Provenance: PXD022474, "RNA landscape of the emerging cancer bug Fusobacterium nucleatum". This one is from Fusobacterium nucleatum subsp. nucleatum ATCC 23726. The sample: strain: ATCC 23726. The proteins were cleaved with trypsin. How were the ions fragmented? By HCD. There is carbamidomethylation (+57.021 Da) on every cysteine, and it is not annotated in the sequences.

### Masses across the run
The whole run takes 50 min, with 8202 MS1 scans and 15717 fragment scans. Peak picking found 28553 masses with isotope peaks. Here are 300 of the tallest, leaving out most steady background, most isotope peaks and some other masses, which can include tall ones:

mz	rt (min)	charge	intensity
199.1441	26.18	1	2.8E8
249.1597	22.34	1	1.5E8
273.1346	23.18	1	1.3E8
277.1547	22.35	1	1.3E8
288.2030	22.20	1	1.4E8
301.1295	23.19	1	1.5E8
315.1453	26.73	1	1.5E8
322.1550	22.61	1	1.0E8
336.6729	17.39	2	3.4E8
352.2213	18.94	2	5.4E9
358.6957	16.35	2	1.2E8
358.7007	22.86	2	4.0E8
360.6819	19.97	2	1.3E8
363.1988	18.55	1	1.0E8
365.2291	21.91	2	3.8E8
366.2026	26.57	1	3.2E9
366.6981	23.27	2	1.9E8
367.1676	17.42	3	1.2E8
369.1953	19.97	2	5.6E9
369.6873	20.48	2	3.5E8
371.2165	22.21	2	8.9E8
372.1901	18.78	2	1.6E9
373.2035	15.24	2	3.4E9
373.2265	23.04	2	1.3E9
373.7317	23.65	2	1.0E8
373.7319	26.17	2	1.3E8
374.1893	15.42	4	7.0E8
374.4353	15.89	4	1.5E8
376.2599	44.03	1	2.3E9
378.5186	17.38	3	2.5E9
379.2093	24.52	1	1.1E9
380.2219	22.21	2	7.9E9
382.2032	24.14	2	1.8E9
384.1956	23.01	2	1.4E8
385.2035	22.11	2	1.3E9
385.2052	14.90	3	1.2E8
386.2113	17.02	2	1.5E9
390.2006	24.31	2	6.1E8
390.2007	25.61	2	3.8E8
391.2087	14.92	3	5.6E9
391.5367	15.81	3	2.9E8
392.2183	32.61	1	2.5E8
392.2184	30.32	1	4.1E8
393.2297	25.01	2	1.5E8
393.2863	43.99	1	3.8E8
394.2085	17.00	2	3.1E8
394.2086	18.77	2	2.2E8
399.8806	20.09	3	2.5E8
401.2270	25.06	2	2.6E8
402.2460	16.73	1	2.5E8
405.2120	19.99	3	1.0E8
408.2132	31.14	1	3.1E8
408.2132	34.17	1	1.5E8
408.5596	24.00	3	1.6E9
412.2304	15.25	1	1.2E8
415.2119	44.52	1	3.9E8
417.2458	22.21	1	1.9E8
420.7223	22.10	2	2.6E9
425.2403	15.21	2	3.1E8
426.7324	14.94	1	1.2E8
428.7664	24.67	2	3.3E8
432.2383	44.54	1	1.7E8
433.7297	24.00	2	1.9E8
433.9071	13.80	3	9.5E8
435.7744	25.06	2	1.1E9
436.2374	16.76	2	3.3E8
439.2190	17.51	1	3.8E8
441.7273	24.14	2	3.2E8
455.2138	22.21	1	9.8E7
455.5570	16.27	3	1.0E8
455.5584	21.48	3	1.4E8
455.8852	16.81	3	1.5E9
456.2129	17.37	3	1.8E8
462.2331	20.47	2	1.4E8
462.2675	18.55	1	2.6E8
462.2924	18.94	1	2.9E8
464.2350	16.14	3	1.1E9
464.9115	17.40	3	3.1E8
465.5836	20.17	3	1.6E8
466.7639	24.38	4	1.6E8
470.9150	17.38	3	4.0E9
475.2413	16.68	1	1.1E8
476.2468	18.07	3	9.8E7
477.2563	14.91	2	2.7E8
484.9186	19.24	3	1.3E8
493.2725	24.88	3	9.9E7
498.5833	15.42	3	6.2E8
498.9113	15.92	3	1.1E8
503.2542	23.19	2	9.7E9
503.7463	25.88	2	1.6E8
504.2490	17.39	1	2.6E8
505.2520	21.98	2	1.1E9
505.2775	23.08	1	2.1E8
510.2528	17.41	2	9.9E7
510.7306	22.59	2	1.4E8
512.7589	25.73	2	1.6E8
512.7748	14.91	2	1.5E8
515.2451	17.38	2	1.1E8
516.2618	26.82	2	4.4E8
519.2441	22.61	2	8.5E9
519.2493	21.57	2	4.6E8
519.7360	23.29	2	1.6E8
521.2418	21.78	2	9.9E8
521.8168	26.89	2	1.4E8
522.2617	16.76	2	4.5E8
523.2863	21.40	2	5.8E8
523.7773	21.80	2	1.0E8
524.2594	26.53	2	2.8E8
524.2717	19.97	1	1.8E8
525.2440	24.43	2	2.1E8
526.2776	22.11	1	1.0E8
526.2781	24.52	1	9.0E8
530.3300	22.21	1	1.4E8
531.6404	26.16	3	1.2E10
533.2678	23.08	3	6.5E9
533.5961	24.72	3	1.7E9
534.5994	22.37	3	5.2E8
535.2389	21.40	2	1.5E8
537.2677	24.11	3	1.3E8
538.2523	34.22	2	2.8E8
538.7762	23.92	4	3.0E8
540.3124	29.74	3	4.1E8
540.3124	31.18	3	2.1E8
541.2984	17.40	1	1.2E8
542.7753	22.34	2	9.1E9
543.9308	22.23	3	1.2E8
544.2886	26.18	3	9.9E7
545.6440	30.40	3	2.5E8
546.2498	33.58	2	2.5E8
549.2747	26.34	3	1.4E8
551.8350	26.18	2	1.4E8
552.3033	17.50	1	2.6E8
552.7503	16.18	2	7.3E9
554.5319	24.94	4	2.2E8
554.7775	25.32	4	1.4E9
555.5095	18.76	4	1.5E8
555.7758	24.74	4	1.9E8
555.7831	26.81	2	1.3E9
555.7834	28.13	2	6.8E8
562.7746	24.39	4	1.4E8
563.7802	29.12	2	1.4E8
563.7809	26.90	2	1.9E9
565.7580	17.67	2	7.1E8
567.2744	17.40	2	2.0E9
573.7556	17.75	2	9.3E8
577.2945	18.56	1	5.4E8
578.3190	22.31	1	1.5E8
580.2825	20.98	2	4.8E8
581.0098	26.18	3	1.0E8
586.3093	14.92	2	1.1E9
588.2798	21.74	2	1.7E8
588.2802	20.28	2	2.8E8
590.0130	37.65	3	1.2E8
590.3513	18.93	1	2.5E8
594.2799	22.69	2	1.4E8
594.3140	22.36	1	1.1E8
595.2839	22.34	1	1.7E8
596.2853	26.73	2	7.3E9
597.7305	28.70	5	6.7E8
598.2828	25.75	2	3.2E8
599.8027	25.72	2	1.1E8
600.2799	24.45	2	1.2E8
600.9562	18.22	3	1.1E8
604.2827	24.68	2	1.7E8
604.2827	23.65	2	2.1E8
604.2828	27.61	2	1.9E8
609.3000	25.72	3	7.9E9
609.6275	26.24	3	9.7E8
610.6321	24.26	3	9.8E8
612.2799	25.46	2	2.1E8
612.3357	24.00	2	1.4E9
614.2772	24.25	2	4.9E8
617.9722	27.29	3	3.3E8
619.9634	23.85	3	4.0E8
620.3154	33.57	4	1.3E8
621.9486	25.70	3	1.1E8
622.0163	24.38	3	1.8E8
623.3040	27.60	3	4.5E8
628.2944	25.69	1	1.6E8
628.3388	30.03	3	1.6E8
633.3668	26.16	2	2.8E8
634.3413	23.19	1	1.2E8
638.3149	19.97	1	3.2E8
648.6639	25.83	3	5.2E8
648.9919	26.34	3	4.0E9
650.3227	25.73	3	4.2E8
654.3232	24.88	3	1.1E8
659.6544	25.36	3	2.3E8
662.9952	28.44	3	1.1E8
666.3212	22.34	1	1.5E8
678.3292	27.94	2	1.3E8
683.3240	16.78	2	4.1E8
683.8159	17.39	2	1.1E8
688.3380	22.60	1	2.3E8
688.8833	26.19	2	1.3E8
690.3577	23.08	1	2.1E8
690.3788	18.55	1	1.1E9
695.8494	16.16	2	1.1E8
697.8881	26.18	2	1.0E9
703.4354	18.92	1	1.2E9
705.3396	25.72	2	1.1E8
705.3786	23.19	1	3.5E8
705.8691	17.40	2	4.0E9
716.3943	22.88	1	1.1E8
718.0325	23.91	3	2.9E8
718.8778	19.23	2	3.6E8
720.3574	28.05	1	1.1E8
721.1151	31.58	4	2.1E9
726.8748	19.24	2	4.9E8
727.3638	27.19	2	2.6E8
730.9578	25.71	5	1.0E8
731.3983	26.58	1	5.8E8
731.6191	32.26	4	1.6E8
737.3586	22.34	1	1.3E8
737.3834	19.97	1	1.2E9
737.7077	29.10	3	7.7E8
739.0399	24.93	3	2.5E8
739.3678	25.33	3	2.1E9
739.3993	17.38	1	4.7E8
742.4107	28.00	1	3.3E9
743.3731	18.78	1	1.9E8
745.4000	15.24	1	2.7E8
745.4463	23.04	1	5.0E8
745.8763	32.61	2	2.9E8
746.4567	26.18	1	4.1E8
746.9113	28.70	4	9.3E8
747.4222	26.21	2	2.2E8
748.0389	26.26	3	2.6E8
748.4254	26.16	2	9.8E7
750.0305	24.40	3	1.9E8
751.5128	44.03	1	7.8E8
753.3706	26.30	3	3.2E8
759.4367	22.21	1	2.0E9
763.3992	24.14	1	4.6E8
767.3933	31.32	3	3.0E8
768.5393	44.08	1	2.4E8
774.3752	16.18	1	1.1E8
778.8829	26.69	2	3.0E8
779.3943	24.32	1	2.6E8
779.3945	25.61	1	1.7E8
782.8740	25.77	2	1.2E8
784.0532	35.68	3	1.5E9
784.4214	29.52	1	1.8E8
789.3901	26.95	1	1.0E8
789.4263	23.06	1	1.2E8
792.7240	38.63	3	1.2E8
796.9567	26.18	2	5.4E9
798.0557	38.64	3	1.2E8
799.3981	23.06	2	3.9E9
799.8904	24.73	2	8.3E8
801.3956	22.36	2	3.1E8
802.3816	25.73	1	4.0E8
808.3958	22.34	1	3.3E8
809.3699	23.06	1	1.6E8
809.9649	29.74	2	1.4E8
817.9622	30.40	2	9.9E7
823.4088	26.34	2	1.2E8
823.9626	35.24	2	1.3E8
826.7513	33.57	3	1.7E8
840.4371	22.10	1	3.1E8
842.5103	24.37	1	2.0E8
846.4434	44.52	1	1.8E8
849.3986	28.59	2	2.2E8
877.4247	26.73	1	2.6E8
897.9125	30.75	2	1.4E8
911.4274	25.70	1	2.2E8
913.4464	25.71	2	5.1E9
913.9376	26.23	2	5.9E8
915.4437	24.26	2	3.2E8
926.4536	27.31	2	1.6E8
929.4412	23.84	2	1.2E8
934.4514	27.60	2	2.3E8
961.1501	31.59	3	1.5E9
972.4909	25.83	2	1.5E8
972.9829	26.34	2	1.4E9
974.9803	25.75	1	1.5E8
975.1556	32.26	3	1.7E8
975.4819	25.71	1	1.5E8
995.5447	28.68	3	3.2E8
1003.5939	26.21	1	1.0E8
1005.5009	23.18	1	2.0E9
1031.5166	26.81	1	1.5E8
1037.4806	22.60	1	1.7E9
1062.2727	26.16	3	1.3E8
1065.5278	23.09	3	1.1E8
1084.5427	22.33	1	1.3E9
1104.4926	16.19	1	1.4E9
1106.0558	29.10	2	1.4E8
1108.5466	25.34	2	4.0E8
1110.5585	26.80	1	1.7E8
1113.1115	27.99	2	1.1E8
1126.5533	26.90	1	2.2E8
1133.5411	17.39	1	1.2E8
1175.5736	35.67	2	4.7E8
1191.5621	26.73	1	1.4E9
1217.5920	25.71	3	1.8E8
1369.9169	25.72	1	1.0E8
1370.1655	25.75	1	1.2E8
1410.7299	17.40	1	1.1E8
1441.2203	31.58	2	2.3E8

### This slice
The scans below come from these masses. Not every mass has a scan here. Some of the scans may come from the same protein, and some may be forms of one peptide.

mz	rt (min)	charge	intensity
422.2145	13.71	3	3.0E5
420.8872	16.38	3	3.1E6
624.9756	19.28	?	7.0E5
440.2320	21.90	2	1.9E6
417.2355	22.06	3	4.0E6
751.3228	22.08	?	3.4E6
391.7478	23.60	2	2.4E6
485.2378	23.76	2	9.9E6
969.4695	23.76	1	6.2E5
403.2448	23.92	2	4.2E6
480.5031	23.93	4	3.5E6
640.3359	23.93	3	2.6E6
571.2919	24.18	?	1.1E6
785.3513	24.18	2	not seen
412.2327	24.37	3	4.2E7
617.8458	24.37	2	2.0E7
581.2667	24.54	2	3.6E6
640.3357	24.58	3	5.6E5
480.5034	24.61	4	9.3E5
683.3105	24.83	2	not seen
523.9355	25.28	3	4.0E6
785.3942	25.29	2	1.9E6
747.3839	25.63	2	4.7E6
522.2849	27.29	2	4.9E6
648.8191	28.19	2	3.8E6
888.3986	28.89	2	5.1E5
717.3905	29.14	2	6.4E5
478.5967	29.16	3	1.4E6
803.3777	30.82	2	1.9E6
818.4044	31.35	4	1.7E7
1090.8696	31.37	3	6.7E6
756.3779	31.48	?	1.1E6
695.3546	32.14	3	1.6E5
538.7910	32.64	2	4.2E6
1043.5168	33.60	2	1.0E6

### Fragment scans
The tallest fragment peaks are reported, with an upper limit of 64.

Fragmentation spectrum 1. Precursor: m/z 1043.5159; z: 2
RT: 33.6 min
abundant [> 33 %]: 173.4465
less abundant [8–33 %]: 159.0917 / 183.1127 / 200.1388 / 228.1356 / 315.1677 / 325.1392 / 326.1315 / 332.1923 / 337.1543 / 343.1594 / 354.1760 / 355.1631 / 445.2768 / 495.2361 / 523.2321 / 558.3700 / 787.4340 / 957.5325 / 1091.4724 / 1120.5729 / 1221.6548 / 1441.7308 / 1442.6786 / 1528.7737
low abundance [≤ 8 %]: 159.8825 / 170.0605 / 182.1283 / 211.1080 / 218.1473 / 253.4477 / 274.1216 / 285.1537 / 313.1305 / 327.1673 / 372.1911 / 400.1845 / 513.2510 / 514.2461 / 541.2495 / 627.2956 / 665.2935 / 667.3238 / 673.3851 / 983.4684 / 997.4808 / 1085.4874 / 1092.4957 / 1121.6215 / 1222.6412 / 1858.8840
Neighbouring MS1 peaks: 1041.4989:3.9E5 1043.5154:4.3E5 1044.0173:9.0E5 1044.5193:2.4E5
Leading candidate: QVGSWSGYTYGINDIINAK, probability 99%
Fragment matches: Imm-W 159.0917; a2+ 200.1388; b2-NH3+ 211.1080; y2+ 218.1473; b2+ 228.1356; b3+ 285.1537; y3-NH3+ 315.1677; y3+ 332.1923; int IND 343.1594; b4-H2O+ 354.1760; b4-NH3+ 355.1631; b4+ 372.1911; int GIND 400.1845; y4+ 445.2768; b5-NH3+ 541.2495; y5+ 558.3700; b6-H2O+ 627.2956; y6+ 673.3851; y7+ 787.4340; y9+ 957.5325; y11+ 1221.6548; y13+ 1441.7308; y14+ 1528.7737; y17+ 1858.8840

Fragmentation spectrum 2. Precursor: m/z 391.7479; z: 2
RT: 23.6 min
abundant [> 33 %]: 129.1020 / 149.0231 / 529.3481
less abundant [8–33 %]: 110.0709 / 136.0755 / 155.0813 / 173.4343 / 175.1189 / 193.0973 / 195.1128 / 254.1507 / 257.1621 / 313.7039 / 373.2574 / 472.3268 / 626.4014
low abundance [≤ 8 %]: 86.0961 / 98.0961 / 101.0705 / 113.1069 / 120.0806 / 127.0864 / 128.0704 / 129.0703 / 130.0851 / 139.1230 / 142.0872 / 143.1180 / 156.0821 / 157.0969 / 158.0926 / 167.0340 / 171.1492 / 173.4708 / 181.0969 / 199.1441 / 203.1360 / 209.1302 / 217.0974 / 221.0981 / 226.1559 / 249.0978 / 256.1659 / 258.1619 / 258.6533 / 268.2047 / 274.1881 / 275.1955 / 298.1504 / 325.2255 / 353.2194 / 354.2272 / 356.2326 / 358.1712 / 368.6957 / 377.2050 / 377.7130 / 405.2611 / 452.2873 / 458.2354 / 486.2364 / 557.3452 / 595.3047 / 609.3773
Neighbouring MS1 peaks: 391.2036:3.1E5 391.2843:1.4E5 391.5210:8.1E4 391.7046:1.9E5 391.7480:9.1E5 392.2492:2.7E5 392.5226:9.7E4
Leading candidate: GVPGVVVR, probability 99%
Fragment matches: int PG-CO 127.0864; a2+ 129.1020; int PG 155.0813; b2+ 157.0969; y1-NH3+ 158.0926; int VV-CO 171.1492; y1+ 175.1189; int VV 199.1441; a3+ 226.1559; b3+ 254.1507; int GVV 256.1659; y2-NH3+ 257.1621; y2+ 274.1881; y6++ 313.7039; int VPGV 353.2194; y3-NH3+ 356.2326; y3+ 373.2574; int PGVVV 452.2873; y4+ 472.3268; y5+ 529.3481; y6-NH3+ 609.3773; y6+ 626.4014

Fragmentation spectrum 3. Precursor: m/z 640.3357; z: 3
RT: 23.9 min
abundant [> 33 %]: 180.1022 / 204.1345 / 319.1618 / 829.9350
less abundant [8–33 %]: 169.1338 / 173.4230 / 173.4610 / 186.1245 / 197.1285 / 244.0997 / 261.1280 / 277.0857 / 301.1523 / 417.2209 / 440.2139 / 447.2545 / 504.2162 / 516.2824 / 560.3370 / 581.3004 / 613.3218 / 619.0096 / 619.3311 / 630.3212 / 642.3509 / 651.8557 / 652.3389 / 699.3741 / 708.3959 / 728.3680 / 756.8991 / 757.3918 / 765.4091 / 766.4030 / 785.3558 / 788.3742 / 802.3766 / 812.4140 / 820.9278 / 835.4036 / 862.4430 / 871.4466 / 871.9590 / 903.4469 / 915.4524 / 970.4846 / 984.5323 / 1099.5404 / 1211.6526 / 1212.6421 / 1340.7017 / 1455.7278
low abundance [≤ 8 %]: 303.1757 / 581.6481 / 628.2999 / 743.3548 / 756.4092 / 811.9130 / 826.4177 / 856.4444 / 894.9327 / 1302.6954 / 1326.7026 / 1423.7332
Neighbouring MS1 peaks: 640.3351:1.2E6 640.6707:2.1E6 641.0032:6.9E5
Leading candidate: IM(+15.99)ENLTQIREDIKN(+0.98)GK, probability 98%
Fragment matches: y2-H2O+ 186.1245; b2-CH4SO+ 197.1285; y2+ 204.1345; b2+ 261.1280; y3-H2O+ 301.1523; y3+ 319.1618; b4-CH4SO+ 440.2139; y4+ 447.2545; b4+ 504.2162; y5+ 560.3370; y11++ 651.8557; y12++ 708.3959; b12-NH3++ 728.3680; y13-H2O++ 756.4092; y13-NH3++ 756.8991; y13++ 765.4091; y14-H2O++ 820.9278; y14++ 829.9350; y15-NH3++ 894.9327; y15++ 903.4469; y11+ 1302.6954; b12-NH3+ 1455.7278

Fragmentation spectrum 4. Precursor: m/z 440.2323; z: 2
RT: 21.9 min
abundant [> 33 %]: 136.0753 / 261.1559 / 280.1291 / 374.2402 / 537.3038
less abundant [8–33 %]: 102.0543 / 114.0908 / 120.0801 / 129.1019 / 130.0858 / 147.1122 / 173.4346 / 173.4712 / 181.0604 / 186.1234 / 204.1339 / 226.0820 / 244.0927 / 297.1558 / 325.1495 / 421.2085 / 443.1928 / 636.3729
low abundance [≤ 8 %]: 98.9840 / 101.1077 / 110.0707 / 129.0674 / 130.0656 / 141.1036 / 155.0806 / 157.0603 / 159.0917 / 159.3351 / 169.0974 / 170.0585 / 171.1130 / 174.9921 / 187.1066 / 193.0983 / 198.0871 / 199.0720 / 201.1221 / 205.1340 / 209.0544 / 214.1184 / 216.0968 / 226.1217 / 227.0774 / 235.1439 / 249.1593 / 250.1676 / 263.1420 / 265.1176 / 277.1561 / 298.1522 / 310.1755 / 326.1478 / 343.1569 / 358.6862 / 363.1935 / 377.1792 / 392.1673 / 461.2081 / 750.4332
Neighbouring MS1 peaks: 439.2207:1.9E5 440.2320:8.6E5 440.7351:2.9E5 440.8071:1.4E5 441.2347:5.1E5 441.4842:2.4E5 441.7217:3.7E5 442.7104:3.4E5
Leading candidate: ENVYLGGK, probability 50%; ENVYIGGK, probability 50%
These differ only by I and L, which have the same mass.
Fragment matches, assuming the first: Imm-K 101.1077; a1+ 102.0543; y1-H2O+ 129.1019; y1-NH3+ 130.0858; Imm-Y 136.0753; y1+ 147.1122; int LG 171.1130; y2-H2O+ 186.1234; y2-NH3+ 187.1066; y2+ 204.1339; int NV 214.1184; a2+ 216.0968; b2-H2O+ 226.0820; b2+ 244.0927; int YL-CO 249.1593; y3+ 261.1559; int YL 277.1561; y6-NH3++ 310.1755; b3-H2O+ 325.1495; b3+ 343.1569; y4+ 374.2402; int NVY 377.1792; y5+ 537.3038; y6+ 636.3729

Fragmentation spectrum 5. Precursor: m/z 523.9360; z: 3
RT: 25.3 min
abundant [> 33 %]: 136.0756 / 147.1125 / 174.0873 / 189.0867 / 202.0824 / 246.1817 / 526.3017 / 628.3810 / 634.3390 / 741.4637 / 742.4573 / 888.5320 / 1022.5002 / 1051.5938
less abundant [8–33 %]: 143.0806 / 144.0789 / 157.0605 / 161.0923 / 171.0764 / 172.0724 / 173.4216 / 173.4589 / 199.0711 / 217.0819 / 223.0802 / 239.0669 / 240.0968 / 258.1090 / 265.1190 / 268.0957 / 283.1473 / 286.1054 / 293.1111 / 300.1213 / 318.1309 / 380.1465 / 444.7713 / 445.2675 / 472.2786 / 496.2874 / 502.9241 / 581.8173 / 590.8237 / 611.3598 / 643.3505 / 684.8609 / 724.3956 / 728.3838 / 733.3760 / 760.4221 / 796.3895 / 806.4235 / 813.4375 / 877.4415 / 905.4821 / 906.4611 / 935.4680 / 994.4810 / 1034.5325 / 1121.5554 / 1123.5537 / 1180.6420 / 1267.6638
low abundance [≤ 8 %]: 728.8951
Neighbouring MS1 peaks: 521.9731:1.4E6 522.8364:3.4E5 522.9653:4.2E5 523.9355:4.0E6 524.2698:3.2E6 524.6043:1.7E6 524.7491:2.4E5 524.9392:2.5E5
Leading candidate: NSTSEYFIRPEVK, probability 50%; NSTSEYFLRPEVK, probability 50%
These differ only by I and L, which have the same mass.
Fragment matches, assuming the first: Imm-Y 136.0756; y1+ 147.1125; int ST-CO 161.0923; int ST-H2O 171.0764; a2+ 174.0873; int ST 189.0867; int SE-H2O 199.0711; b2+ 202.0824; int SE 217.0819; y2+ 246.1817; int EY-CO 265.1190; b3-NH3+ 286.1054; int EY 293.1111; int TSE-H2O 300.1213; int TSE 318.1309; int SEY 380.1465; y7++ 444.7713; y4+ 472.2786; int IRPE 496.2874; y8++ 526.3017; y9-H2O++ 581.8173; y9++ 590.8237; y5-NH3+ 611.3598; y5+ 628.3810; y10++ 634.3390; y11++ 684.8609; y12++ 728.3838; y6+ 741.4637; y7+ 888.5320; y8+ 1051.5938; y9+ 1180.6420; y10+ 1267.6638

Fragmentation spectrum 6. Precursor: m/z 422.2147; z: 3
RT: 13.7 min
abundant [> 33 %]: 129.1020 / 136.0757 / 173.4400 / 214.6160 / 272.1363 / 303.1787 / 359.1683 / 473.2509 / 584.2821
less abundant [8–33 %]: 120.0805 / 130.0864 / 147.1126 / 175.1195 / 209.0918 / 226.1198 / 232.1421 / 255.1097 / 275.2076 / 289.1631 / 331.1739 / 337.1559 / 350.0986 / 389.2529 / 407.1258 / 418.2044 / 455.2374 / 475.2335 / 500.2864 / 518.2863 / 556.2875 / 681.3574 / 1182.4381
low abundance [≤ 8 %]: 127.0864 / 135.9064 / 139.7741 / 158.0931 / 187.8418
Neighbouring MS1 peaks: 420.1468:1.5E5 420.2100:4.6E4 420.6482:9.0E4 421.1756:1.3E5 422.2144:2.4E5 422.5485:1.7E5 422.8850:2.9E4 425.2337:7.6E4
Leading candidate: DRSPQYENKK, probability 99%
Fragment matches: y1-H2O+ 129.1020; y1-NH3+ 130.0864; Imm-Y 136.0757; y1+ 147.1126; int PQ 226.1198; b2-NH3+ 255.1097; b2+ 272.1363; y2+ 275.2076; a3+ 331.1739; b3+ 359.1683; y3+ 389.2529; y4-H2O+ 500.2864; y4+ 518.2863; a5+ 556.2875; b5+ 584.2821; y5+ 681.3574

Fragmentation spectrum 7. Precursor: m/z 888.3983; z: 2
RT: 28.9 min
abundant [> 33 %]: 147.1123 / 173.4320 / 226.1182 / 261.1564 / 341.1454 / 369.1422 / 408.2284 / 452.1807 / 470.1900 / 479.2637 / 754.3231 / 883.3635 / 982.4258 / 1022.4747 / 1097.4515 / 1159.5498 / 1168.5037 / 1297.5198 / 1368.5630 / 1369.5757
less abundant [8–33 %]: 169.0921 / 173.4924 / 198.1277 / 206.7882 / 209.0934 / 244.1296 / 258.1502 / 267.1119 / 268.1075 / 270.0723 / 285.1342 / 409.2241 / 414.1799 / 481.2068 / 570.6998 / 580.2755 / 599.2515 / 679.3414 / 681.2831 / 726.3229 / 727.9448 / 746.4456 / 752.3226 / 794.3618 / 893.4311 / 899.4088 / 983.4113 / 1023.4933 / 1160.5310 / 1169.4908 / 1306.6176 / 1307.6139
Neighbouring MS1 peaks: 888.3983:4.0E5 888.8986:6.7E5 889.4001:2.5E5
Leading candidate: DN(-17.03)GVTFHEVDAEAFNK, probability 70%
Fragment matches: y1+ 147.1123; y2-NH3+ 244.1296; y2+ 261.1564; int HE 267.1119; b3+ 270.0723; int FH 285.1342; a4+ 341.1454; b4+ 369.1422; y3+ 408.2284; int FHE 414.1799; b5-H2O+ 452.1807; b5+ 470.1900; y4+ 479.2637; int HEVD 481.2068; y10++ 580.2755; b6-H2O+ 599.2515; y6+ 679.3414; a7+ 726.3229; b7+ 754.3231; y7+ 794.3618; b8+ 883.3635; y8+ 893.4311; b9+ 982.4258; y9+ 1022.4747; b10+ 1097.4515; y10+ 1159.5498; b11+ 1168.5037; b12+ 1297.5198; y11+ 1306.6176; y11+ iso1 1307.6139; b13+ 1368.5630; b13+ iso1 1369.5757

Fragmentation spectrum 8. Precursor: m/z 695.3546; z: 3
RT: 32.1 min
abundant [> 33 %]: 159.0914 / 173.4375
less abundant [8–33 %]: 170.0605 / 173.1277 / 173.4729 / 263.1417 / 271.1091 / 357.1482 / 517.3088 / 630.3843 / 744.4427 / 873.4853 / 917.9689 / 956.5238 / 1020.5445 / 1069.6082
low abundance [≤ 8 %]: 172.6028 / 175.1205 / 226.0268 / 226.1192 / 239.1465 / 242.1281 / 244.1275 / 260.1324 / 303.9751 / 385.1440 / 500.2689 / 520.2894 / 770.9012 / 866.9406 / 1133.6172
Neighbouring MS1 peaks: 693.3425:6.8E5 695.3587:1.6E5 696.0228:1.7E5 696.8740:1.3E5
Leading candidate: WTSGIYDKIM(+15.99)ENLTQIR, probability 90%
Fragment matches: Imm-W 159.0914; y1+ 175.1205; y4+ 517.3088; y5+ 630.3843; y6+ 744.4427; y7+ 873.4853; y8-CH4SO+ 956.5238; y9-CH4SO+ 1069.6082; y9+ 1133.6172

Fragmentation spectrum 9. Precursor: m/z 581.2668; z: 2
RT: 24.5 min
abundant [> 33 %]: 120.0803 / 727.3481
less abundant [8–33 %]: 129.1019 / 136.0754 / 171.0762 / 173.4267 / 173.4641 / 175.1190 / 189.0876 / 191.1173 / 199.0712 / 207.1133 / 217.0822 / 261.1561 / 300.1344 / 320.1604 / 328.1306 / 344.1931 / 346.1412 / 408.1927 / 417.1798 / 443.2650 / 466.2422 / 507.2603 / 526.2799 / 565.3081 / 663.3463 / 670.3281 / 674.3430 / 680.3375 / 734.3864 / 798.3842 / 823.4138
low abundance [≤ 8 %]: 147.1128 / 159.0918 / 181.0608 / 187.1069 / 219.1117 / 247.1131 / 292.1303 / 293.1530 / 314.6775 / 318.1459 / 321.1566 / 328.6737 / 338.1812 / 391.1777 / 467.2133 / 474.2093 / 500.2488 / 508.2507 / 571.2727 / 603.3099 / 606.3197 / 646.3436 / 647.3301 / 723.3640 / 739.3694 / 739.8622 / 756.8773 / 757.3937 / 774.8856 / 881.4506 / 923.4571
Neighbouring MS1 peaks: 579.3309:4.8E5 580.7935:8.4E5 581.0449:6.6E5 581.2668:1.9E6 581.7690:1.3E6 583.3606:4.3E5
Leading candidate: ESFAGYVM(+15.99)NK, probability 99%
Fragment matches: Imm-F 120.0803; y1-H2O+ 129.1019; Imm-Y 136.0754; y1+ 147.1128; a2+ 189.0876; int FA-CO 191.1173; b2-H2O+ 199.0712; b2+ 217.0822; int FA 219.1117; int VM(+15.99) 247.1131; y2+ 261.1561; int AGY 292.1303; int GYV 320.1604; y3-CH4SO+ 344.1931; b3-H2O+ 346.1412; y7-NH3++ 391.1777; y3+ 408.1927; b4-H2O+ 417.1798; y4-CH4SO+ 443.2650; y4+ 507.2603; y6-CH4SO+ 663.3463; y5+ 670.3281; y6+ 727.3481; y7-CH4SO+ 734.3864; y7+ 798.3842; y8-CH4SO+ 881.4506

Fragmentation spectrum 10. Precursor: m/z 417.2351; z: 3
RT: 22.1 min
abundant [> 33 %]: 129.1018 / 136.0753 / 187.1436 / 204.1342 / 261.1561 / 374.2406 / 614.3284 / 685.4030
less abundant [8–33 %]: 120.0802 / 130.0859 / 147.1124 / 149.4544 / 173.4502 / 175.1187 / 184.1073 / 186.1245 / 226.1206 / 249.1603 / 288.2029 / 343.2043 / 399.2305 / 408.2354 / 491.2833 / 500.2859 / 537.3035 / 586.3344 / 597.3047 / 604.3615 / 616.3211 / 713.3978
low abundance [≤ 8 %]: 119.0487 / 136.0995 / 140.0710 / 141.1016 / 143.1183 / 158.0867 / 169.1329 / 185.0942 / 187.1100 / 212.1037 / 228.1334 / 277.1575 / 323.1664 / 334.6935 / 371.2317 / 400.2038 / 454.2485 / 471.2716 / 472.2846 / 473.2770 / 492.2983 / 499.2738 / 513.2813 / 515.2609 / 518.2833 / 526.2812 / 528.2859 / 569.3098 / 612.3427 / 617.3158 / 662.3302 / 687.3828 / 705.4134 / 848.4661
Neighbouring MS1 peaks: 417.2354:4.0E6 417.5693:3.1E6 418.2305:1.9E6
Leading candidate: TIRENVYLGGK, probability 50%; TIRENVYIGGK, probability 50%
These differ only by I and L, which have the same mass.
Fragment matches, assuming the first: y1-H2O+ 129.1018; y1-NH3+ 130.0859; Imm-Y 136.0753; y1+ 147.1124; b3++ 186.1245; y2-NH3+ 187.1100; a2+ 187.1436; y2+ 204.1342; int LGG 228.1334; int YL-CO 249.1603; y3+ 261.1561; int YL 277.1575; y4+ 374.2406; b4+ 500.2859; int IREN 513.2813; y9++ 518.2833; y5+ 537.3035; a5+ 586.3344; b5-NH3+ 597.3047; b5+ 614.3284; a6+ 685.4030; b6+ 713.3978

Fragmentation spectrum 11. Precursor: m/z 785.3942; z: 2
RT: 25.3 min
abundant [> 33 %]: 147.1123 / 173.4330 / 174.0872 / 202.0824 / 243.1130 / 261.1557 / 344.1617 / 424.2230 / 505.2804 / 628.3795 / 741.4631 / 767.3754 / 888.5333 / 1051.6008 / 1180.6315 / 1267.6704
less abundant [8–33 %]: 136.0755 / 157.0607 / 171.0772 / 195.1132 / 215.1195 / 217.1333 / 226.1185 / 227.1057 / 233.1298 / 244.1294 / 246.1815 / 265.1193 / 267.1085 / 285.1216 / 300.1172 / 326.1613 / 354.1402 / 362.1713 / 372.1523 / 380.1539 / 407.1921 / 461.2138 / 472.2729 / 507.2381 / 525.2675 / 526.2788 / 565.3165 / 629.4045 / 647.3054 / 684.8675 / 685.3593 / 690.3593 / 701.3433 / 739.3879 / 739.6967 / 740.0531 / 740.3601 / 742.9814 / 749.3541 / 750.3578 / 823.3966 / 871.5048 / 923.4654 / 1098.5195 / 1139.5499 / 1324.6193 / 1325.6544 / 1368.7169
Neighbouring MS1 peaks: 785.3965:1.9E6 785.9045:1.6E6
Leading candidate: NSTSEYFIRPEVK, probability 45%; NSTSEYFLRPEVK, probability 45%
These differ only by I and L, which have the same mass.
Fragment matches, assuming the first: Imm-Y 136.0755; y1+ 147.1123; a2+ 174.0872; b2+ 202.0824; y2+ 246.1815; b3-H2O+ 285.1216; b4-H2O+ 372.1523; int YFI 424.2230; y4+ 472.2729; y5+ 628.3795; y11++ 684.8675; y6+ 741.4631; y7-NH3+ 871.5048; y7+ 888.5333; y8+ 1051.6008; b9+ 1098.5195; y9+ 1180.6315; y10+ 1267.6704; b11+ 1324.6193; y11+ 1368.7169

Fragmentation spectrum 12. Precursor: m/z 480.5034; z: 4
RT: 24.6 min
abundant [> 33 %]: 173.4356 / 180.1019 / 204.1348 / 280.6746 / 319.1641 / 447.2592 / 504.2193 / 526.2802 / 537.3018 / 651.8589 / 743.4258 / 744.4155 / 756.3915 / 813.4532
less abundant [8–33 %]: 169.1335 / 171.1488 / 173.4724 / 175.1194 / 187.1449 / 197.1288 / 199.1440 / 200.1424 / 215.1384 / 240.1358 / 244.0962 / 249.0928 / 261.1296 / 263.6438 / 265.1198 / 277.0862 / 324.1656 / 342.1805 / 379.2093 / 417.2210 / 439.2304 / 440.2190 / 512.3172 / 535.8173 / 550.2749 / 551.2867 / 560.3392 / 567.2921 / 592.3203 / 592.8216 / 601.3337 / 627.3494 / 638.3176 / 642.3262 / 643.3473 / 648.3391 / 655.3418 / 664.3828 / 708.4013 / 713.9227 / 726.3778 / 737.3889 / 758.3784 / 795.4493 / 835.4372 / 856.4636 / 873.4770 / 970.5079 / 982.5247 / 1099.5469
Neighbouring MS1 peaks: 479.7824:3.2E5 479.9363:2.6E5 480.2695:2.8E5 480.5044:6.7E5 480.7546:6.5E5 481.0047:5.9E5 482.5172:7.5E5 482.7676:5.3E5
Same neutral mass as scan 3, at another charge. Shared peaks include that scan's b2+, b4+, y2+, y3+, y4+, y5+, y11++ and y12++.
Leading candidate: IM(+15.99)ENLTQIREDIKN(+0.98)GK, probability 98%
Fragment matches: b2-CH4SO+ 197.1288; y2+ 204.1348; b2+ 261.1296; y5++ 280.6746; y3+ 319.1641; b4-CH4SO+ 440.2190; y4+ 447.2592; b4+ 504.2193; y9++ 537.3018; y5+ 560.3392; y10-H2O++ 592.3203; y10-NH3++ 592.8216; y10++ 601.3337; y11-NH3++ 643.3473; y11++ 651.8589; y12++ 708.4013

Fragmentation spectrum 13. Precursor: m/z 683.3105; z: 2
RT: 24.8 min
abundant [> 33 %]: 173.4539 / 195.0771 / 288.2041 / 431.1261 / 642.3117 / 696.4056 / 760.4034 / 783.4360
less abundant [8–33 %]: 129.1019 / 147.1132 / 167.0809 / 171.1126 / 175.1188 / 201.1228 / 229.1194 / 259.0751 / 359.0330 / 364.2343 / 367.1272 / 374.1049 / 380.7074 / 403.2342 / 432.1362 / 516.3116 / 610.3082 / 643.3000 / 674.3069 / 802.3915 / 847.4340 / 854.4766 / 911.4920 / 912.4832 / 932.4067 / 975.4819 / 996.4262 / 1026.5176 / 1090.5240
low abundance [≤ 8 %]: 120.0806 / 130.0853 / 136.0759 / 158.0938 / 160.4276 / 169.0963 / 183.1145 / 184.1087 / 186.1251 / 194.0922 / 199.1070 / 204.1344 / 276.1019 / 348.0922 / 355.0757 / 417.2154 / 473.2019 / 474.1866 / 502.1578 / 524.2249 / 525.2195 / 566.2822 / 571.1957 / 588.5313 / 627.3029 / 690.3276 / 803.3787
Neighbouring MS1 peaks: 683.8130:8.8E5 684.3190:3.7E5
Leading candidate: QM(+15.99)DGASPM(+15.99)LDLR, probability 50%; QM(+15.99)DGASPM(+15.99)IDLR, probability 50%
These differ only by I and L, which have the same mass.
Fragment matches, assuming the first: y1-NH3+ 158.0938; y1+ 175.1188; b2-NH3+ 259.0751; b2+ 276.1019; y2+ 288.2041; b3-NH3+ 374.1049; y6++ 380.7074; y3+ 403.2342; b4-NH3+ 431.1261; b5-NH3+ 502.1578; y4+ 516.3116; p-H2O++ 674.3069; y6-CH4SO+ 696.4056; y6+ 760.4034; y7-CH4SO+ 783.4360; y7+ 847.4340; y8-CH4SO+ 854.4766; y9-CH4SO+ 911.4920; y9+ 975.4819; y10-CH4SO+ 1026.5176; y10+ 1090.5240

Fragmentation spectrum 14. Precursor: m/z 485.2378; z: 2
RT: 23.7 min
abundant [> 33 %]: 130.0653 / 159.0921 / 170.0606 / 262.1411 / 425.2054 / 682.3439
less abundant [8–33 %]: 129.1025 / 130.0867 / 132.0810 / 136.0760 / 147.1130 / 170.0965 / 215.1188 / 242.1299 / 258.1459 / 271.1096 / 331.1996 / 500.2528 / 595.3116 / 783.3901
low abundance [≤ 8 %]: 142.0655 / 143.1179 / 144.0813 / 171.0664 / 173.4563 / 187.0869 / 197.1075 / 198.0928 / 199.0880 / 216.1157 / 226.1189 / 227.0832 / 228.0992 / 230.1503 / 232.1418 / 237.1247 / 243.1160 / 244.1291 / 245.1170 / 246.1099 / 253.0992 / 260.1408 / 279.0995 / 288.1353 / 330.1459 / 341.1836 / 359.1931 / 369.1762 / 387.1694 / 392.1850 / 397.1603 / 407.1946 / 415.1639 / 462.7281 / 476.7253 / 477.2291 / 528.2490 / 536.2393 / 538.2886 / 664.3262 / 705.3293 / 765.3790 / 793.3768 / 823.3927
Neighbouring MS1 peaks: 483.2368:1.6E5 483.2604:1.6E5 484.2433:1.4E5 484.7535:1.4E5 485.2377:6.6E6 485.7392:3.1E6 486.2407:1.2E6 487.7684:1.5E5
Leading candidate: WTSGIYDK, probability 99%
Fragment matches: y1-H2O+ 129.1025; y1-NH3+ 130.0867; Imm-Y 136.0760; y1+ 147.1130; Imm-W 159.0921; int TSG-H2O 228.0992; y2-H2O+ 244.1291; y2-NH3+ 245.1170; int TSG 246.1099; int SGI 258.1459; a2+ 260.1408; y2+ 262.1411; int YD 279.0995; b2+ 288.1353; int TSGI 359.1931; int IYD 392.1850; y3-H2O+ 407.1946; y3+ 425.2054; p-NH3++ 476.7253; p-NH3++ iso1 477.2291; y4+ 538.2886; y5+ 595.3116; y6-H2O+ 664.3262; y6+ 682.3439; y7-H2O+ 765.3790; y7+ 783.3901

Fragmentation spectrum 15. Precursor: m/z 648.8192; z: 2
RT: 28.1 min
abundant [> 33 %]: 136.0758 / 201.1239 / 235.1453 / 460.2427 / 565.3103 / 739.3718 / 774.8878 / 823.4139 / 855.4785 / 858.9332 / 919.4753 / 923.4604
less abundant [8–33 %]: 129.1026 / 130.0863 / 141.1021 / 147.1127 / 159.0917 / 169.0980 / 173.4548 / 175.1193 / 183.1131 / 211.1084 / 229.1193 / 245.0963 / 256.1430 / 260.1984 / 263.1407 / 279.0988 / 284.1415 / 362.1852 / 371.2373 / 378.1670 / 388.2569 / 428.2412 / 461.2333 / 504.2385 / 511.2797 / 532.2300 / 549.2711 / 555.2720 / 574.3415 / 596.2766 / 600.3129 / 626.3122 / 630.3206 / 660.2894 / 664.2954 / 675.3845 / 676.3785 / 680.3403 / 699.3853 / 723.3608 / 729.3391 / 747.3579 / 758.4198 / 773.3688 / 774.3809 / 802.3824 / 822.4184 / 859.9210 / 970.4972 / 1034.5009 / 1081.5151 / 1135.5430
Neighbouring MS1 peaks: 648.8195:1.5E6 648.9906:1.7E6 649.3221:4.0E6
Leading candidate: VYDPM(+15.99)TWQLK, probability 99%
Fragment matches: y1-H2O+ 129.1026; y1-NH3+ 130.0863; Imm-Y 136.0758; y1+ 147.1127; Imm-W 159.0917; a2+ 235.1453; y2+ 260.1984; b2+ 263.1407; b3+ 378.1670; y3+ 388.2569; y7-CH4SO++ 428.2412; y7++ 460.2427; y4+ 574.3415; y5+ 675.3845; y6-CH4SO+ 758.4198; int PM(+15.99)TWQL 773.3688; y6+ 822.4184; y7-CH4SO+ 855.4785; y7+ 919.4753; y8-CH4SO+ 970.4972; y8+ 1034.5009

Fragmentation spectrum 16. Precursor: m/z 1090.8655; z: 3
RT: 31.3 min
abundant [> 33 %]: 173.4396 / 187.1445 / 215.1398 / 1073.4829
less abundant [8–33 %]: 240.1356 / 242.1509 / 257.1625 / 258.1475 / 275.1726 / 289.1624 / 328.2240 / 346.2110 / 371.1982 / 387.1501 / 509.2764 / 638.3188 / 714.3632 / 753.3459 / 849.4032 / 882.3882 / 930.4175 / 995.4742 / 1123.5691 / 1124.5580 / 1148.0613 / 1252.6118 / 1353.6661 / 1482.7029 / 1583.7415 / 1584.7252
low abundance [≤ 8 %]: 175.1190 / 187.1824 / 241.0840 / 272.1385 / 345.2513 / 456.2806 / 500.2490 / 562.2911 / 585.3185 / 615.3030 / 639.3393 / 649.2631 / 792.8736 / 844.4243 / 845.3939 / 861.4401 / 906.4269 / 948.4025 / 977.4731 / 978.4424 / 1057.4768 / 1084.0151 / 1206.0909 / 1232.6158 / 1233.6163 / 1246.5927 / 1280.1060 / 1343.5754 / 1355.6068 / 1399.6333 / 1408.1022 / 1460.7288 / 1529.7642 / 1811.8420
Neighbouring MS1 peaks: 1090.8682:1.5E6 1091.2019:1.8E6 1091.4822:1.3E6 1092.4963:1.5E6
Leading candidate: TIIQEEFDKGALDNLTETEKLEDEYAQK, probability 99%
Fragment matches: a2+ 187.1445; b2+ 215.1398; int IQ 242.1509; y2-H2O+ 257.1625; y2-NH3+ 258.1475; y2+ 275.1726; b3+ 328.2240; y3+ 346.2110; int QEE 387.1501; b4+ 456.2806; y4+ 509.2764; y9++ 562.2911; b5+ 585.3185; y5+ 638.3188; b6+ 714.3632; y6+ 753.3459; b15++ 844.4243; b7+ 861.4401; y7+ 882.3882; y8-H2O+ 977.4731; y8-NH3+ 978.4424; y8+ 995.4742; y19++ 1084.0151; y9+ 1123.5691; y20++ 1148.0613; b11+ 1232.6158; b11+ iso1 1233.6163; y10+ 1252.6118; y11+ 1353.6661; y24-NH3++ 1399.6333; b13+ 1460.7288; y12+ 1482.7029; y13+ 1583.7415

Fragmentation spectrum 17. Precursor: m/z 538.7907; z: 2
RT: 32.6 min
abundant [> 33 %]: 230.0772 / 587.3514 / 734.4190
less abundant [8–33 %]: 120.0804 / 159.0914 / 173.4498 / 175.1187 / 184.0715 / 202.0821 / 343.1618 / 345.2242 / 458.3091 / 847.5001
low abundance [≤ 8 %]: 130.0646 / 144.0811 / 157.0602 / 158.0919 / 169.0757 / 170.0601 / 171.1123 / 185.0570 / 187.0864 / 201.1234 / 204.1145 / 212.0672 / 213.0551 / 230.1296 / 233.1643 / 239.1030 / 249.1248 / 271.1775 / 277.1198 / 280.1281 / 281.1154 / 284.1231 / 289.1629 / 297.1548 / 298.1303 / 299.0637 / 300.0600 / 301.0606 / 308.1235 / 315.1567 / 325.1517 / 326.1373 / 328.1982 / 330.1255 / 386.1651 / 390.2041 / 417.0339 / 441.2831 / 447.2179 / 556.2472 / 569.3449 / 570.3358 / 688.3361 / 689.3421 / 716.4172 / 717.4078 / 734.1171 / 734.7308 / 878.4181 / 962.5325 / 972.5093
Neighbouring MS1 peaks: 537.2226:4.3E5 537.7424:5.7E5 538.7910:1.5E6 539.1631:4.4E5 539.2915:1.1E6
Leading candidate: NDIFEIGLR, probability 99%
Fragment matches: Imm-F 120.0804; y1-NH3+ 158.0919; int IG 171.1123; y1+ 175.1187; a2+ 202.0821; b2-H2O+ 212.0672; b2+ 230.0772; int FE-CO 249.1248; y2-NH3+ 271.1775; int FE 277.1198; b3-H2O+ 325.1517; b3-NH3+ 326.1373; y3-NH3+ 328.1982; b3+ 343.1618; y3+ 345.2242; int IFE 390.2041; y4-NH3+ 441.2831; y4+ 458.3091; y5-H2O+ 569.3449; y5+ 587.3514; y6+ 734.4190; y7+ 847.5001; y8+ 962.5325

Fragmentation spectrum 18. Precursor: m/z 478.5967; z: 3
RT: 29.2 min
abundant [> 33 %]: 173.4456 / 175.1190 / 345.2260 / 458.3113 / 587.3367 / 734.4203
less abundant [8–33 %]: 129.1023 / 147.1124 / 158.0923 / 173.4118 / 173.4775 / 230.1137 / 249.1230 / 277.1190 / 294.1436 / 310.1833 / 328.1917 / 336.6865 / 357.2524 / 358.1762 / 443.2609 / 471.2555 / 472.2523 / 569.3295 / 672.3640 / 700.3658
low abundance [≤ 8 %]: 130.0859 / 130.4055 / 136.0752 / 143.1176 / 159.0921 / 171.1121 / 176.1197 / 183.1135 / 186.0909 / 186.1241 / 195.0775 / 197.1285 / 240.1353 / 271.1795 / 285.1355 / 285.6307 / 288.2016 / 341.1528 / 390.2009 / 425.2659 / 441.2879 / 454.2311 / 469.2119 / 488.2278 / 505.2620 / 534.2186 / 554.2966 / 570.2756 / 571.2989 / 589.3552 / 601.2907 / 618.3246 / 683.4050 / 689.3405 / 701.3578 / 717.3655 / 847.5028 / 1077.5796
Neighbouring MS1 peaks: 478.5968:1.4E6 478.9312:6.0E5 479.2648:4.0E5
Relative to scan 17, the neutral mass is about 357.20 Da heavier. Recurring here: scan 17's y1+, y3+, y4+, y6+ and y7+. Shifted by that mass: that scan's b3+ to 700.3658 (b6+ here).
Leading candidate: TQKNDIFEIGLR, probability 99%
Fragment matches: int IG-CO 143.1176; y1-NH3+ 158.0923; int IG 171.1121; y1+ 175.1190; b2+ 230.1137; int FE-CO 249.1230; y2-NH3+ 271.1795; int FE 277.1190; b5-H2O++ 285.1355; b5-NH3++ 285.6307; y2+ 288.2016; b5++ 294.1436; y3+ 345.2260; int IFE 390.2009; y4-NH3+ 441.2879; y4+ 458.3113; int KNDI 471.2555; b4+ 472.2523; a6+ 672.3640; b6+ 700.3658; y6+ 734.4203; y7+ 847.5028

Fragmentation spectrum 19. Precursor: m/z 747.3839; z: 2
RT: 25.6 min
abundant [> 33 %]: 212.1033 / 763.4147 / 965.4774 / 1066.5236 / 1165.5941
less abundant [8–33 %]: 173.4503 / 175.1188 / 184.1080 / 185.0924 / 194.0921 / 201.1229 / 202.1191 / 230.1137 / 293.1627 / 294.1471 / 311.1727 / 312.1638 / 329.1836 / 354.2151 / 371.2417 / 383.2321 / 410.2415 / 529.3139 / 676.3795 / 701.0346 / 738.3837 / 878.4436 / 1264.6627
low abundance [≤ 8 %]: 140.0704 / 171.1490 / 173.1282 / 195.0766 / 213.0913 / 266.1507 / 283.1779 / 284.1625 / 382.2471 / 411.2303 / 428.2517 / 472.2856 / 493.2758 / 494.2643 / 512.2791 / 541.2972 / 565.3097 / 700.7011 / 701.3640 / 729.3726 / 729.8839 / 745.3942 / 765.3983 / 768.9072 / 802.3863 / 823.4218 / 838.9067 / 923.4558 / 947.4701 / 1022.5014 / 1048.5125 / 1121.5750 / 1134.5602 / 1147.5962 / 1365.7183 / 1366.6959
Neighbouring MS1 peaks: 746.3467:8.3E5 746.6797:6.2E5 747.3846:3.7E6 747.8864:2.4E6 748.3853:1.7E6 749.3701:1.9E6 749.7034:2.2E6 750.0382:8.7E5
Leading candidate: QTVVTSDSFGTPVR, probability 99%
Fragment matches: int TV-CO 173.1282; y1+ 175.1188; int TV 201.1229; a2+ 202.1191; b2-H2O+ 212.1033; b2-NH3+ 213.0913; b2+ 230.1137; b3-H2O+ 311.1727; b3+ 329.1836; y3-NH3+ 354.2151; y3+ 371.2417; b4-H2O+ 410.2415; b4-NH3+ 411.2303; b4+ 428.2517; y4+ 472.2856; b5-NH3+ 512.2791; y5+ 529.3139; y6+ 676.3795; p-H2O++ 738.3837; y7-H2O+ 745.3942; y7+ 763.4147; y8+ 878.4436; y9-H2O+ 947.4701; y9+ 965.4774; b10+ 1022.5014; y10-H2O+ 1048.5125; y10+ 1066.5236; y11-H2O+ 1147.5962; y11+ 1165.5941; y12+ 1264.6627; y13+ 1365.7183

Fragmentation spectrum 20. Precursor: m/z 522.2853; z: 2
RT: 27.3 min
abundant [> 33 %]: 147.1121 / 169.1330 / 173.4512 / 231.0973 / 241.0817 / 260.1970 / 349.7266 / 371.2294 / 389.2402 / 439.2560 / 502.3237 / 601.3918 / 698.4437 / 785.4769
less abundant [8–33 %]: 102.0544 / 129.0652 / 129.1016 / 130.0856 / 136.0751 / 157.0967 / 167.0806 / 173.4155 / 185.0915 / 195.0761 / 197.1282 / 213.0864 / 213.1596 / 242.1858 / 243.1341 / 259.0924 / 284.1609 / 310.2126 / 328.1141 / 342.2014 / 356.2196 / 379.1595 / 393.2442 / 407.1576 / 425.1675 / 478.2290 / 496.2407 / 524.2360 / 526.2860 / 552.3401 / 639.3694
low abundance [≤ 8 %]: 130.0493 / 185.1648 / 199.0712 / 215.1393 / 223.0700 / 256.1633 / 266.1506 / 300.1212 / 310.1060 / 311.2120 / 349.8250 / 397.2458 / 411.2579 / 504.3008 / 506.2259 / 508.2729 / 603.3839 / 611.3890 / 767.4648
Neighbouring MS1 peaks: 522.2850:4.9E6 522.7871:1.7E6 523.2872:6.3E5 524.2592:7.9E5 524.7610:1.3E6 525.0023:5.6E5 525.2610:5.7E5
Leading candidate: EESPVLELK, probability 99%
Fragment matches: a1+ 102.0544; y1-H2O+ 129.1016; y1-NH3+ 130.0856; y1+ 147.1121; int SP-CO 157.0967; int SP-H2O 167.0806; int PV-CO 169.1330; int SP 185.0915; int VL-CO 185.1648; int PV 197.1282; int VL 213.1596; int LE-CO 215.1393; a2+ 231.0973; b2-H2O+ 241.0817; y2-H2O+ 242.1858; int LE 243.1341; b2+ 259.0924; y2+ 260.1970; int SPV-H2O 266.1506; int SPV 284.1609; int PVL 310.2126; b3-H2O+ 328.1141; int VLE 342.2014; y6++ 349.7266; int LEL 356.2196; y3-H2O+ 371.2294; y3+ 389.2402; y7++ 393.2442; int SPVL 397.2458; b4-H2O+ 425.1675; int PVLE 439.2560; y4+ 502.3237; b5-H2O+ 524.2360; int PVLEL 552.3401; y5+ 601.3918; y6+ 698.4437; y7-H2O+ 767.4648; y7+ 785.4769

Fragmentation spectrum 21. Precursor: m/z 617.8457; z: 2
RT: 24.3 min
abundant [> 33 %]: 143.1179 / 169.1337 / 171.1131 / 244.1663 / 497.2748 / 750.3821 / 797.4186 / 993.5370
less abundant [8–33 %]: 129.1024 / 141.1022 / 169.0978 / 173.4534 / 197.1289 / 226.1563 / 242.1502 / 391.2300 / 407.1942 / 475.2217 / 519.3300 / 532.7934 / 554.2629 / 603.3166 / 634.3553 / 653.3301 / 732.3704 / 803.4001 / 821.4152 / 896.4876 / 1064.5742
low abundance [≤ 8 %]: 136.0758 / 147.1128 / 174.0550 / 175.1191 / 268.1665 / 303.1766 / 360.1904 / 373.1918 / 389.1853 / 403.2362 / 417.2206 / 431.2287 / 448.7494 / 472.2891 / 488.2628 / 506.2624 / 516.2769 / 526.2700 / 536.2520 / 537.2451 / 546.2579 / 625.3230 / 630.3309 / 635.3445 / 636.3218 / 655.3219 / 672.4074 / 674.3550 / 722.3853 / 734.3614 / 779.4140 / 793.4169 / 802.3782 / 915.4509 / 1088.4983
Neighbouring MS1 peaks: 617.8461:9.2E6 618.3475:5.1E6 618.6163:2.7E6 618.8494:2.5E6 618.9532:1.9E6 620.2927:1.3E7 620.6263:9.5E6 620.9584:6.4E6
Leading candidate: AVAPVYDKFPK, probability 99%
Fragment matches: y1-H2O+ 129.1024; Imm-Y 136.0758; int AP-CO 141.1022; a2+ 143.1179; y1+ 147.1128; int AP 169.0978; int PV-CO 169.1337; b2+ 171.1131; int PV 197.1289; y2-H2O+ 226.1563; b3+ 242.1502; y2+ 244.1663; int VAP 268.1665; int PVY 360.1904; y3+ 391.2300; int YDK 407.1942; int APVY 431.2287; y7++ 448.7494; int PVYD 475.2217; y8++ 497.2748; int VYDK 506.2624; y4+ 519.3300; y9++ 532.7934; int YDKF 554.2629; int PVYDK 603.3166; y5+ 634.3553; int PVYDKF 750.3821; y6-H2O+ 779.4140; y6+ 797.4186; y7+ 896.4876; y8+ 993.5370; y9+ 1064.5742

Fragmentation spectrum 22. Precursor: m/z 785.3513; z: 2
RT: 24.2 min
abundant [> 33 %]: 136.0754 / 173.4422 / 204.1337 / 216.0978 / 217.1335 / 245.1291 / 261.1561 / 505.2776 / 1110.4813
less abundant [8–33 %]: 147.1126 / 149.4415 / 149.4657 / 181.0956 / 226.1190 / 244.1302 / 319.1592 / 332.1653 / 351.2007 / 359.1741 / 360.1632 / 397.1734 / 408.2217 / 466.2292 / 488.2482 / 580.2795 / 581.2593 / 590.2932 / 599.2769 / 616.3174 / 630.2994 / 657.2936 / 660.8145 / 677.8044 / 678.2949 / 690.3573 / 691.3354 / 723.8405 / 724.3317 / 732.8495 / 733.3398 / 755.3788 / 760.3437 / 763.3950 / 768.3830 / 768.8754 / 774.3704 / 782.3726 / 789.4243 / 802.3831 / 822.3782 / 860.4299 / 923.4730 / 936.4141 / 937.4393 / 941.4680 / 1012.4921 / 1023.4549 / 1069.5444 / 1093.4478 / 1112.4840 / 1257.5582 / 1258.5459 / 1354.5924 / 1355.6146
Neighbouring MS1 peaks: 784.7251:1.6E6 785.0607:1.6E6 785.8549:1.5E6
Leading candidate: TNPFSSNNQNFDGK, probability 99%
Fragment matches: y1+ 147.1126; y2+ 204.1337; b2+ 216.0978; y3+ 319.1592; int NPF 359.1741; y4+ 466.2292; y5+ 580.2795; y12++ 677.8044; y7+ 822.3782; y8+ 936.4141; y9+ 1023.4549; y10-NH3+ 1093.4478; y10+ 1110.4813; y11+ 1257.5582; y12+ 1354.5924

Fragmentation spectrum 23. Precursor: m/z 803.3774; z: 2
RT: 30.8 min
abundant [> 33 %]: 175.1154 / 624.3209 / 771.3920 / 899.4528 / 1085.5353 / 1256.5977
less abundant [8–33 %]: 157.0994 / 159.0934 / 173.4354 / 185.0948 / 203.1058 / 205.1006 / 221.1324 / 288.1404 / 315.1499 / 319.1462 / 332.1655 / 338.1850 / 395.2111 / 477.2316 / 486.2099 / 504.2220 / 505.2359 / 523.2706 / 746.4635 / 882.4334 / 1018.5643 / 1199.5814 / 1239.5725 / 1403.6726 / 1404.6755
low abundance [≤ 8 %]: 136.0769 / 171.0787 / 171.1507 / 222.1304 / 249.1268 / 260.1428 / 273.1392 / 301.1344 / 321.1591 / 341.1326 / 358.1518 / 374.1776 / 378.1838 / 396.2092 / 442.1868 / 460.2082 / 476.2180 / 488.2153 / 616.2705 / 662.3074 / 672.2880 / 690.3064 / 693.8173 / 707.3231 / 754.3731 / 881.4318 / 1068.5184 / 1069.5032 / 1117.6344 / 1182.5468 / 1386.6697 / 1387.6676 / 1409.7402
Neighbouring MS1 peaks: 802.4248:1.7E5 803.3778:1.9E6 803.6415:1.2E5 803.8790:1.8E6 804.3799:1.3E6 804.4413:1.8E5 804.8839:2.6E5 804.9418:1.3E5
Leading candidate: TTFGNWQFTQGYR, probability 99%
Fragment matches: Imm-Y 136.0769; Imm-W 159.0934; b2-H2O+ 185.0948; b2+ 203.1058; int FG 205.1006; int TF-CO 221.1324; int TF 249.1268; int NW-CO 273.1392; int NW 301.1344; int WQ 315.1499; int FGN 319.1462; y2-NH3+ 321.1591; b3-H2O+ 332.1655; y2+ 338.1850; y3-NH3+ 378.1838; y3+ 395.2111; b5-NH3+ 504.2220; y4+ 523.2706; y5+ 624.3209; b6-NH3+ 690.3064; b6+ 707.3231; y6+ 771.3920; y7-NH3+ 882.4334; y7+ 899.4528; y8+ 1085.5353; y9-NH3+ 1182.5468; y9+ 1199.5814; y10-NH3+ 1239.5725; y10+ 1256.5977; y11+ 1403.6726; y11+ iso1 1404.6755

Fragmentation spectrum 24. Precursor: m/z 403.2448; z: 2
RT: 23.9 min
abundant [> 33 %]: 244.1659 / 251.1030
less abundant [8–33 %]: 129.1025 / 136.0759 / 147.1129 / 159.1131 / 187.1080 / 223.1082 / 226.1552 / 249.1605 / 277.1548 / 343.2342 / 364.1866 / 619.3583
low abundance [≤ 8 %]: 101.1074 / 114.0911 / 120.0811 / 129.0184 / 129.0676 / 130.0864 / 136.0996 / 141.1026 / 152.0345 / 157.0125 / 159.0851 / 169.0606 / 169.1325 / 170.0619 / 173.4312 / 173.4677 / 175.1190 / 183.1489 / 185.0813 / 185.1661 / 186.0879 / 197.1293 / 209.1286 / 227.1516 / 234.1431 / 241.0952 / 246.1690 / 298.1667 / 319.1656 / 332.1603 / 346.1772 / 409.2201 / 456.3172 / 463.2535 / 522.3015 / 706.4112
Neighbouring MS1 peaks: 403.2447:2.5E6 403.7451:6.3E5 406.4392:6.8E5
Leading candidate: VSYIVPK, probability 99%
Fragment matches: Imm-K 101.1074; y1-H2O+ 129.1025; y1-NH3+ 130.0864; Imm-Y 136.0759; y1+ 147.1129; a2+ 159.1131; int VP-CO 169.1325; b2+ 187.1080; int VP 197.1293; int SY-CO 223.1082; y2-H2O+ 226.1552; y2+ 244.1659; int YI-CO 249.1605; int SY 251.1030; int YI 277.1548; b3-H2O+ 332.1603; y3+ 343.2342; int SYI-H2O 346.1772; int SYI 364.1866; y4+ 456.3172; b4+ 463.2535; y6+ 706.4112

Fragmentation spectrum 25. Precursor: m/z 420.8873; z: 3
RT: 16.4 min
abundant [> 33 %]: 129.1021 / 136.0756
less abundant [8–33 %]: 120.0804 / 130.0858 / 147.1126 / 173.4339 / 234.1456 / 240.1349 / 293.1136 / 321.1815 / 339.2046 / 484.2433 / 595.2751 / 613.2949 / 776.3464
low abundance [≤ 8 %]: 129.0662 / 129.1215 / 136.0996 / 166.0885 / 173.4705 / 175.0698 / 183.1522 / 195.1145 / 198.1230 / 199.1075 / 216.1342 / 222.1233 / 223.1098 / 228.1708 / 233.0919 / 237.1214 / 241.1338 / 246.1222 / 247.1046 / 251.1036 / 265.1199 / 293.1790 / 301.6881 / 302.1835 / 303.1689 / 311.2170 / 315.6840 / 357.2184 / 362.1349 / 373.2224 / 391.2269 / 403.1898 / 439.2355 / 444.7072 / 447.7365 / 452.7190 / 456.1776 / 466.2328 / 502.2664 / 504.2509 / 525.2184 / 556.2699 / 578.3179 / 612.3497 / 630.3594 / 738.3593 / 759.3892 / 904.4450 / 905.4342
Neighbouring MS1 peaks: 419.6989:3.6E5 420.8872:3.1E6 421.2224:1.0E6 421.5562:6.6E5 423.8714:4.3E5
Leading candidate: EKVKYEYSSK, probability 99%
Fragment matches: y1-H2O+ 129.1021; y1-NH3+ 130.0858; Imm-Y 136.0756; y1+ 147.1126; y2-H2O+ 216.1342; int YS-CO 223.1098; int KV 228.1708; int YS-H2O 233.0919; y2+ 234.1456; b2-H2O+ 240.1349; int YS 251.1036; int YE-CO 265.1199; int YE 293.1136; y3-H2O+ 303.1689; b5-H2O++ 315.6840; y3+ 321.1815; b3-H2O+ 339.2046; b3+ 357.2184; y7++ 452.7190; int YEY 456.1776; y4-H2O+ 466.2328; y4+ 484.2433; y8++ 502.2664; y5-H2O+ 595.2751; y5+ 613.2949; b5-H2O+ 630.3594; b6-H2O+ 759.3892; y6+ 776.3464; y7+ 904.4450

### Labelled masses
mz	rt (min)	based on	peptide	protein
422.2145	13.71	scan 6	DRSPQYENKK	TonB-dependent receptor plug domain protein (D5RA78)
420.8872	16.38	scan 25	EKVKYEYSSK	TonB-dependent receptor plug domain protein (D5RA78)
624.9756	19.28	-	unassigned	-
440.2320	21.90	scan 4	ENVYLGGK (I or L uncertain)	TonB-dependent receptor plug domain protein (D5RA78)
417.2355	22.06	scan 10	TIRENVYLGGK (I or L uncertain)	TonB-dependent receptor plug domain protein (D5RA78)
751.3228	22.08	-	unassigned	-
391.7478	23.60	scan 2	GVPGVVVR	TonB-dependent receptor plug domain protein (D5RA78)
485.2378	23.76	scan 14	WTSGIYDK	Bacterial extracellular solute-binding protein, family 7 (D5RB53)
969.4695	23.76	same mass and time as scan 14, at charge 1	WTSGIYDK	Bacterial extracellular solute-binding protein, family 7 (D5RB53)
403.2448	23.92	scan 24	VSYIVPK	TonB-dependent receptor plug domain protein (D5RA78)
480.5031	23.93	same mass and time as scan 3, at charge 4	IM(+15.99)ENLTQIREDIKN(+0.98)GK	Bacterial extracellular solute-binding protein, family 7 (D5RB53)
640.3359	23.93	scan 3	IM(+15.99)ENLTQIREDIKN(+0.98)GK	Bacterial extracellular solute-binding protein, family 7 (D5RB53)
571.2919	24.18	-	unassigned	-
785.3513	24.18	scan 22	TNPFSSNNQNFDGK	TonB-dependent receptor plug domain protein (D5RA78)
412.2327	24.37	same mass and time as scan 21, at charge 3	AVAPVYDKFPK	Bacterial extracellular solute-binding protein, family 7 (D5RB53)
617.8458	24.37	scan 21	AVAPVYDKFPK	Bacterial extracellular solute-binding protein, family 7 (D5RB53)
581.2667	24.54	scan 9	ESFAGYVM(+15.99)NK	TonB-dependent receptor plug domain protein (D5RA78)
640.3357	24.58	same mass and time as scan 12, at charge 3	IM(+15.99)ENLTQIREDIKN(+0.98)GK	Bacterial extracellular solute-binding protein, family 7 (D5RB53)
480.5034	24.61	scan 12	IM(+15.99)ENLTQIREDIKN(+0.98)GK	Bacterial extracellular solute-binding protein, family 7 (D5RB53)
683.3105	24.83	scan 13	QM(+15.99)DGASPM(+15.99)LDLR (I or L uncertain)	TonB-dependent receptor plug domain protein (D5RA78)
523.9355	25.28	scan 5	NSTSEYFIRPEVK (I or L uncertain)	TonB-dependent receptor plug domain protein (D5RA78)
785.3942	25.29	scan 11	NSTSEYFIRPEVK (I or L uncertain)	TonB-dependent receptor plug domain protein (D5RA78)
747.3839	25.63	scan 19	QTVVTSDSFGTPVR	TonB-dependent receptor plug domain protein (D5RA78)
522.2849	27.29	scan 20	EESPVLELK	TonB-dependent receptor plug domain protein (D5RA78)
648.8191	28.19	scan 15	VYDPM(+15.99)TWQLK	TonB-dependent receptor plug domain protein (D5RA78)
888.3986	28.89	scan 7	DN(-17.03)GVTFHEVDAEAFNK (uncertain)	Bacterial extracellular solute-binding protein, family 7 (D5RB53), if the peptide is right
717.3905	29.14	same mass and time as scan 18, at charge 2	TQKNDIFEIGLR	TonB-dependent receptor plug domain protein (D5RA78)
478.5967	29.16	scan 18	TQKNDIFEIGLR	TonB-dependent receptor plug domain protein (D5RA78)
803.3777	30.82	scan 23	TTFGNWQFTQGYR	TonB-dependent receptor plug domain protein (D5RA78)
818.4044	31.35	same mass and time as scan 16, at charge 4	TIIQEEFDKGALDNLTETEKLEDEYAQK	Bacterial extracellular solute-binding protein, family 7 (D5RB53)
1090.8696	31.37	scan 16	TIIQEEFDKGALDNLTETEKLEDEYAQK	Bacterial extracellular solute-binding protein, family 7 (D5RB53)
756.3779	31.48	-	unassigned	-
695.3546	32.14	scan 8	WTSGIYDKIM(+15.99)ENLTQIR	Bacterial extracellular solute-binding protein, family 7 (D5RB53)
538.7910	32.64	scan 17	NDIFEIGLR	TonB-dependent receptor plug domain protein (D5RA78)
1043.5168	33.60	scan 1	QVGSWSGYTYGINDIINAK	TonB-dependent receptor plug domain protein (D5RA78)

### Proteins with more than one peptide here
- Scans 1, 2, 4, 5, 6, 9, 10, 11, 13, 15, 17, 18, 19, 20, 22, 23, 24 and 25: 17 peptides of TonB-dependent receptor plug domain protein (HMPREF0397_0113, D5RA78). These scans cover residues 21-43, 71-90, 173-183, 204-213, 260-278, 305-317, 358-380, 382-401, 455-466, 492-505 and 528-534 of its 657 residues.
- Scans 3, 8, 12, 14, 16 and 21: 5 peptides of Bacterial extracellular solute-binding protein, family 7 (HMPREF0397_0438, D5RB53). These scans cover residues 267-294 and 313-347 of its 347 residues. Scan 7 may belong here too.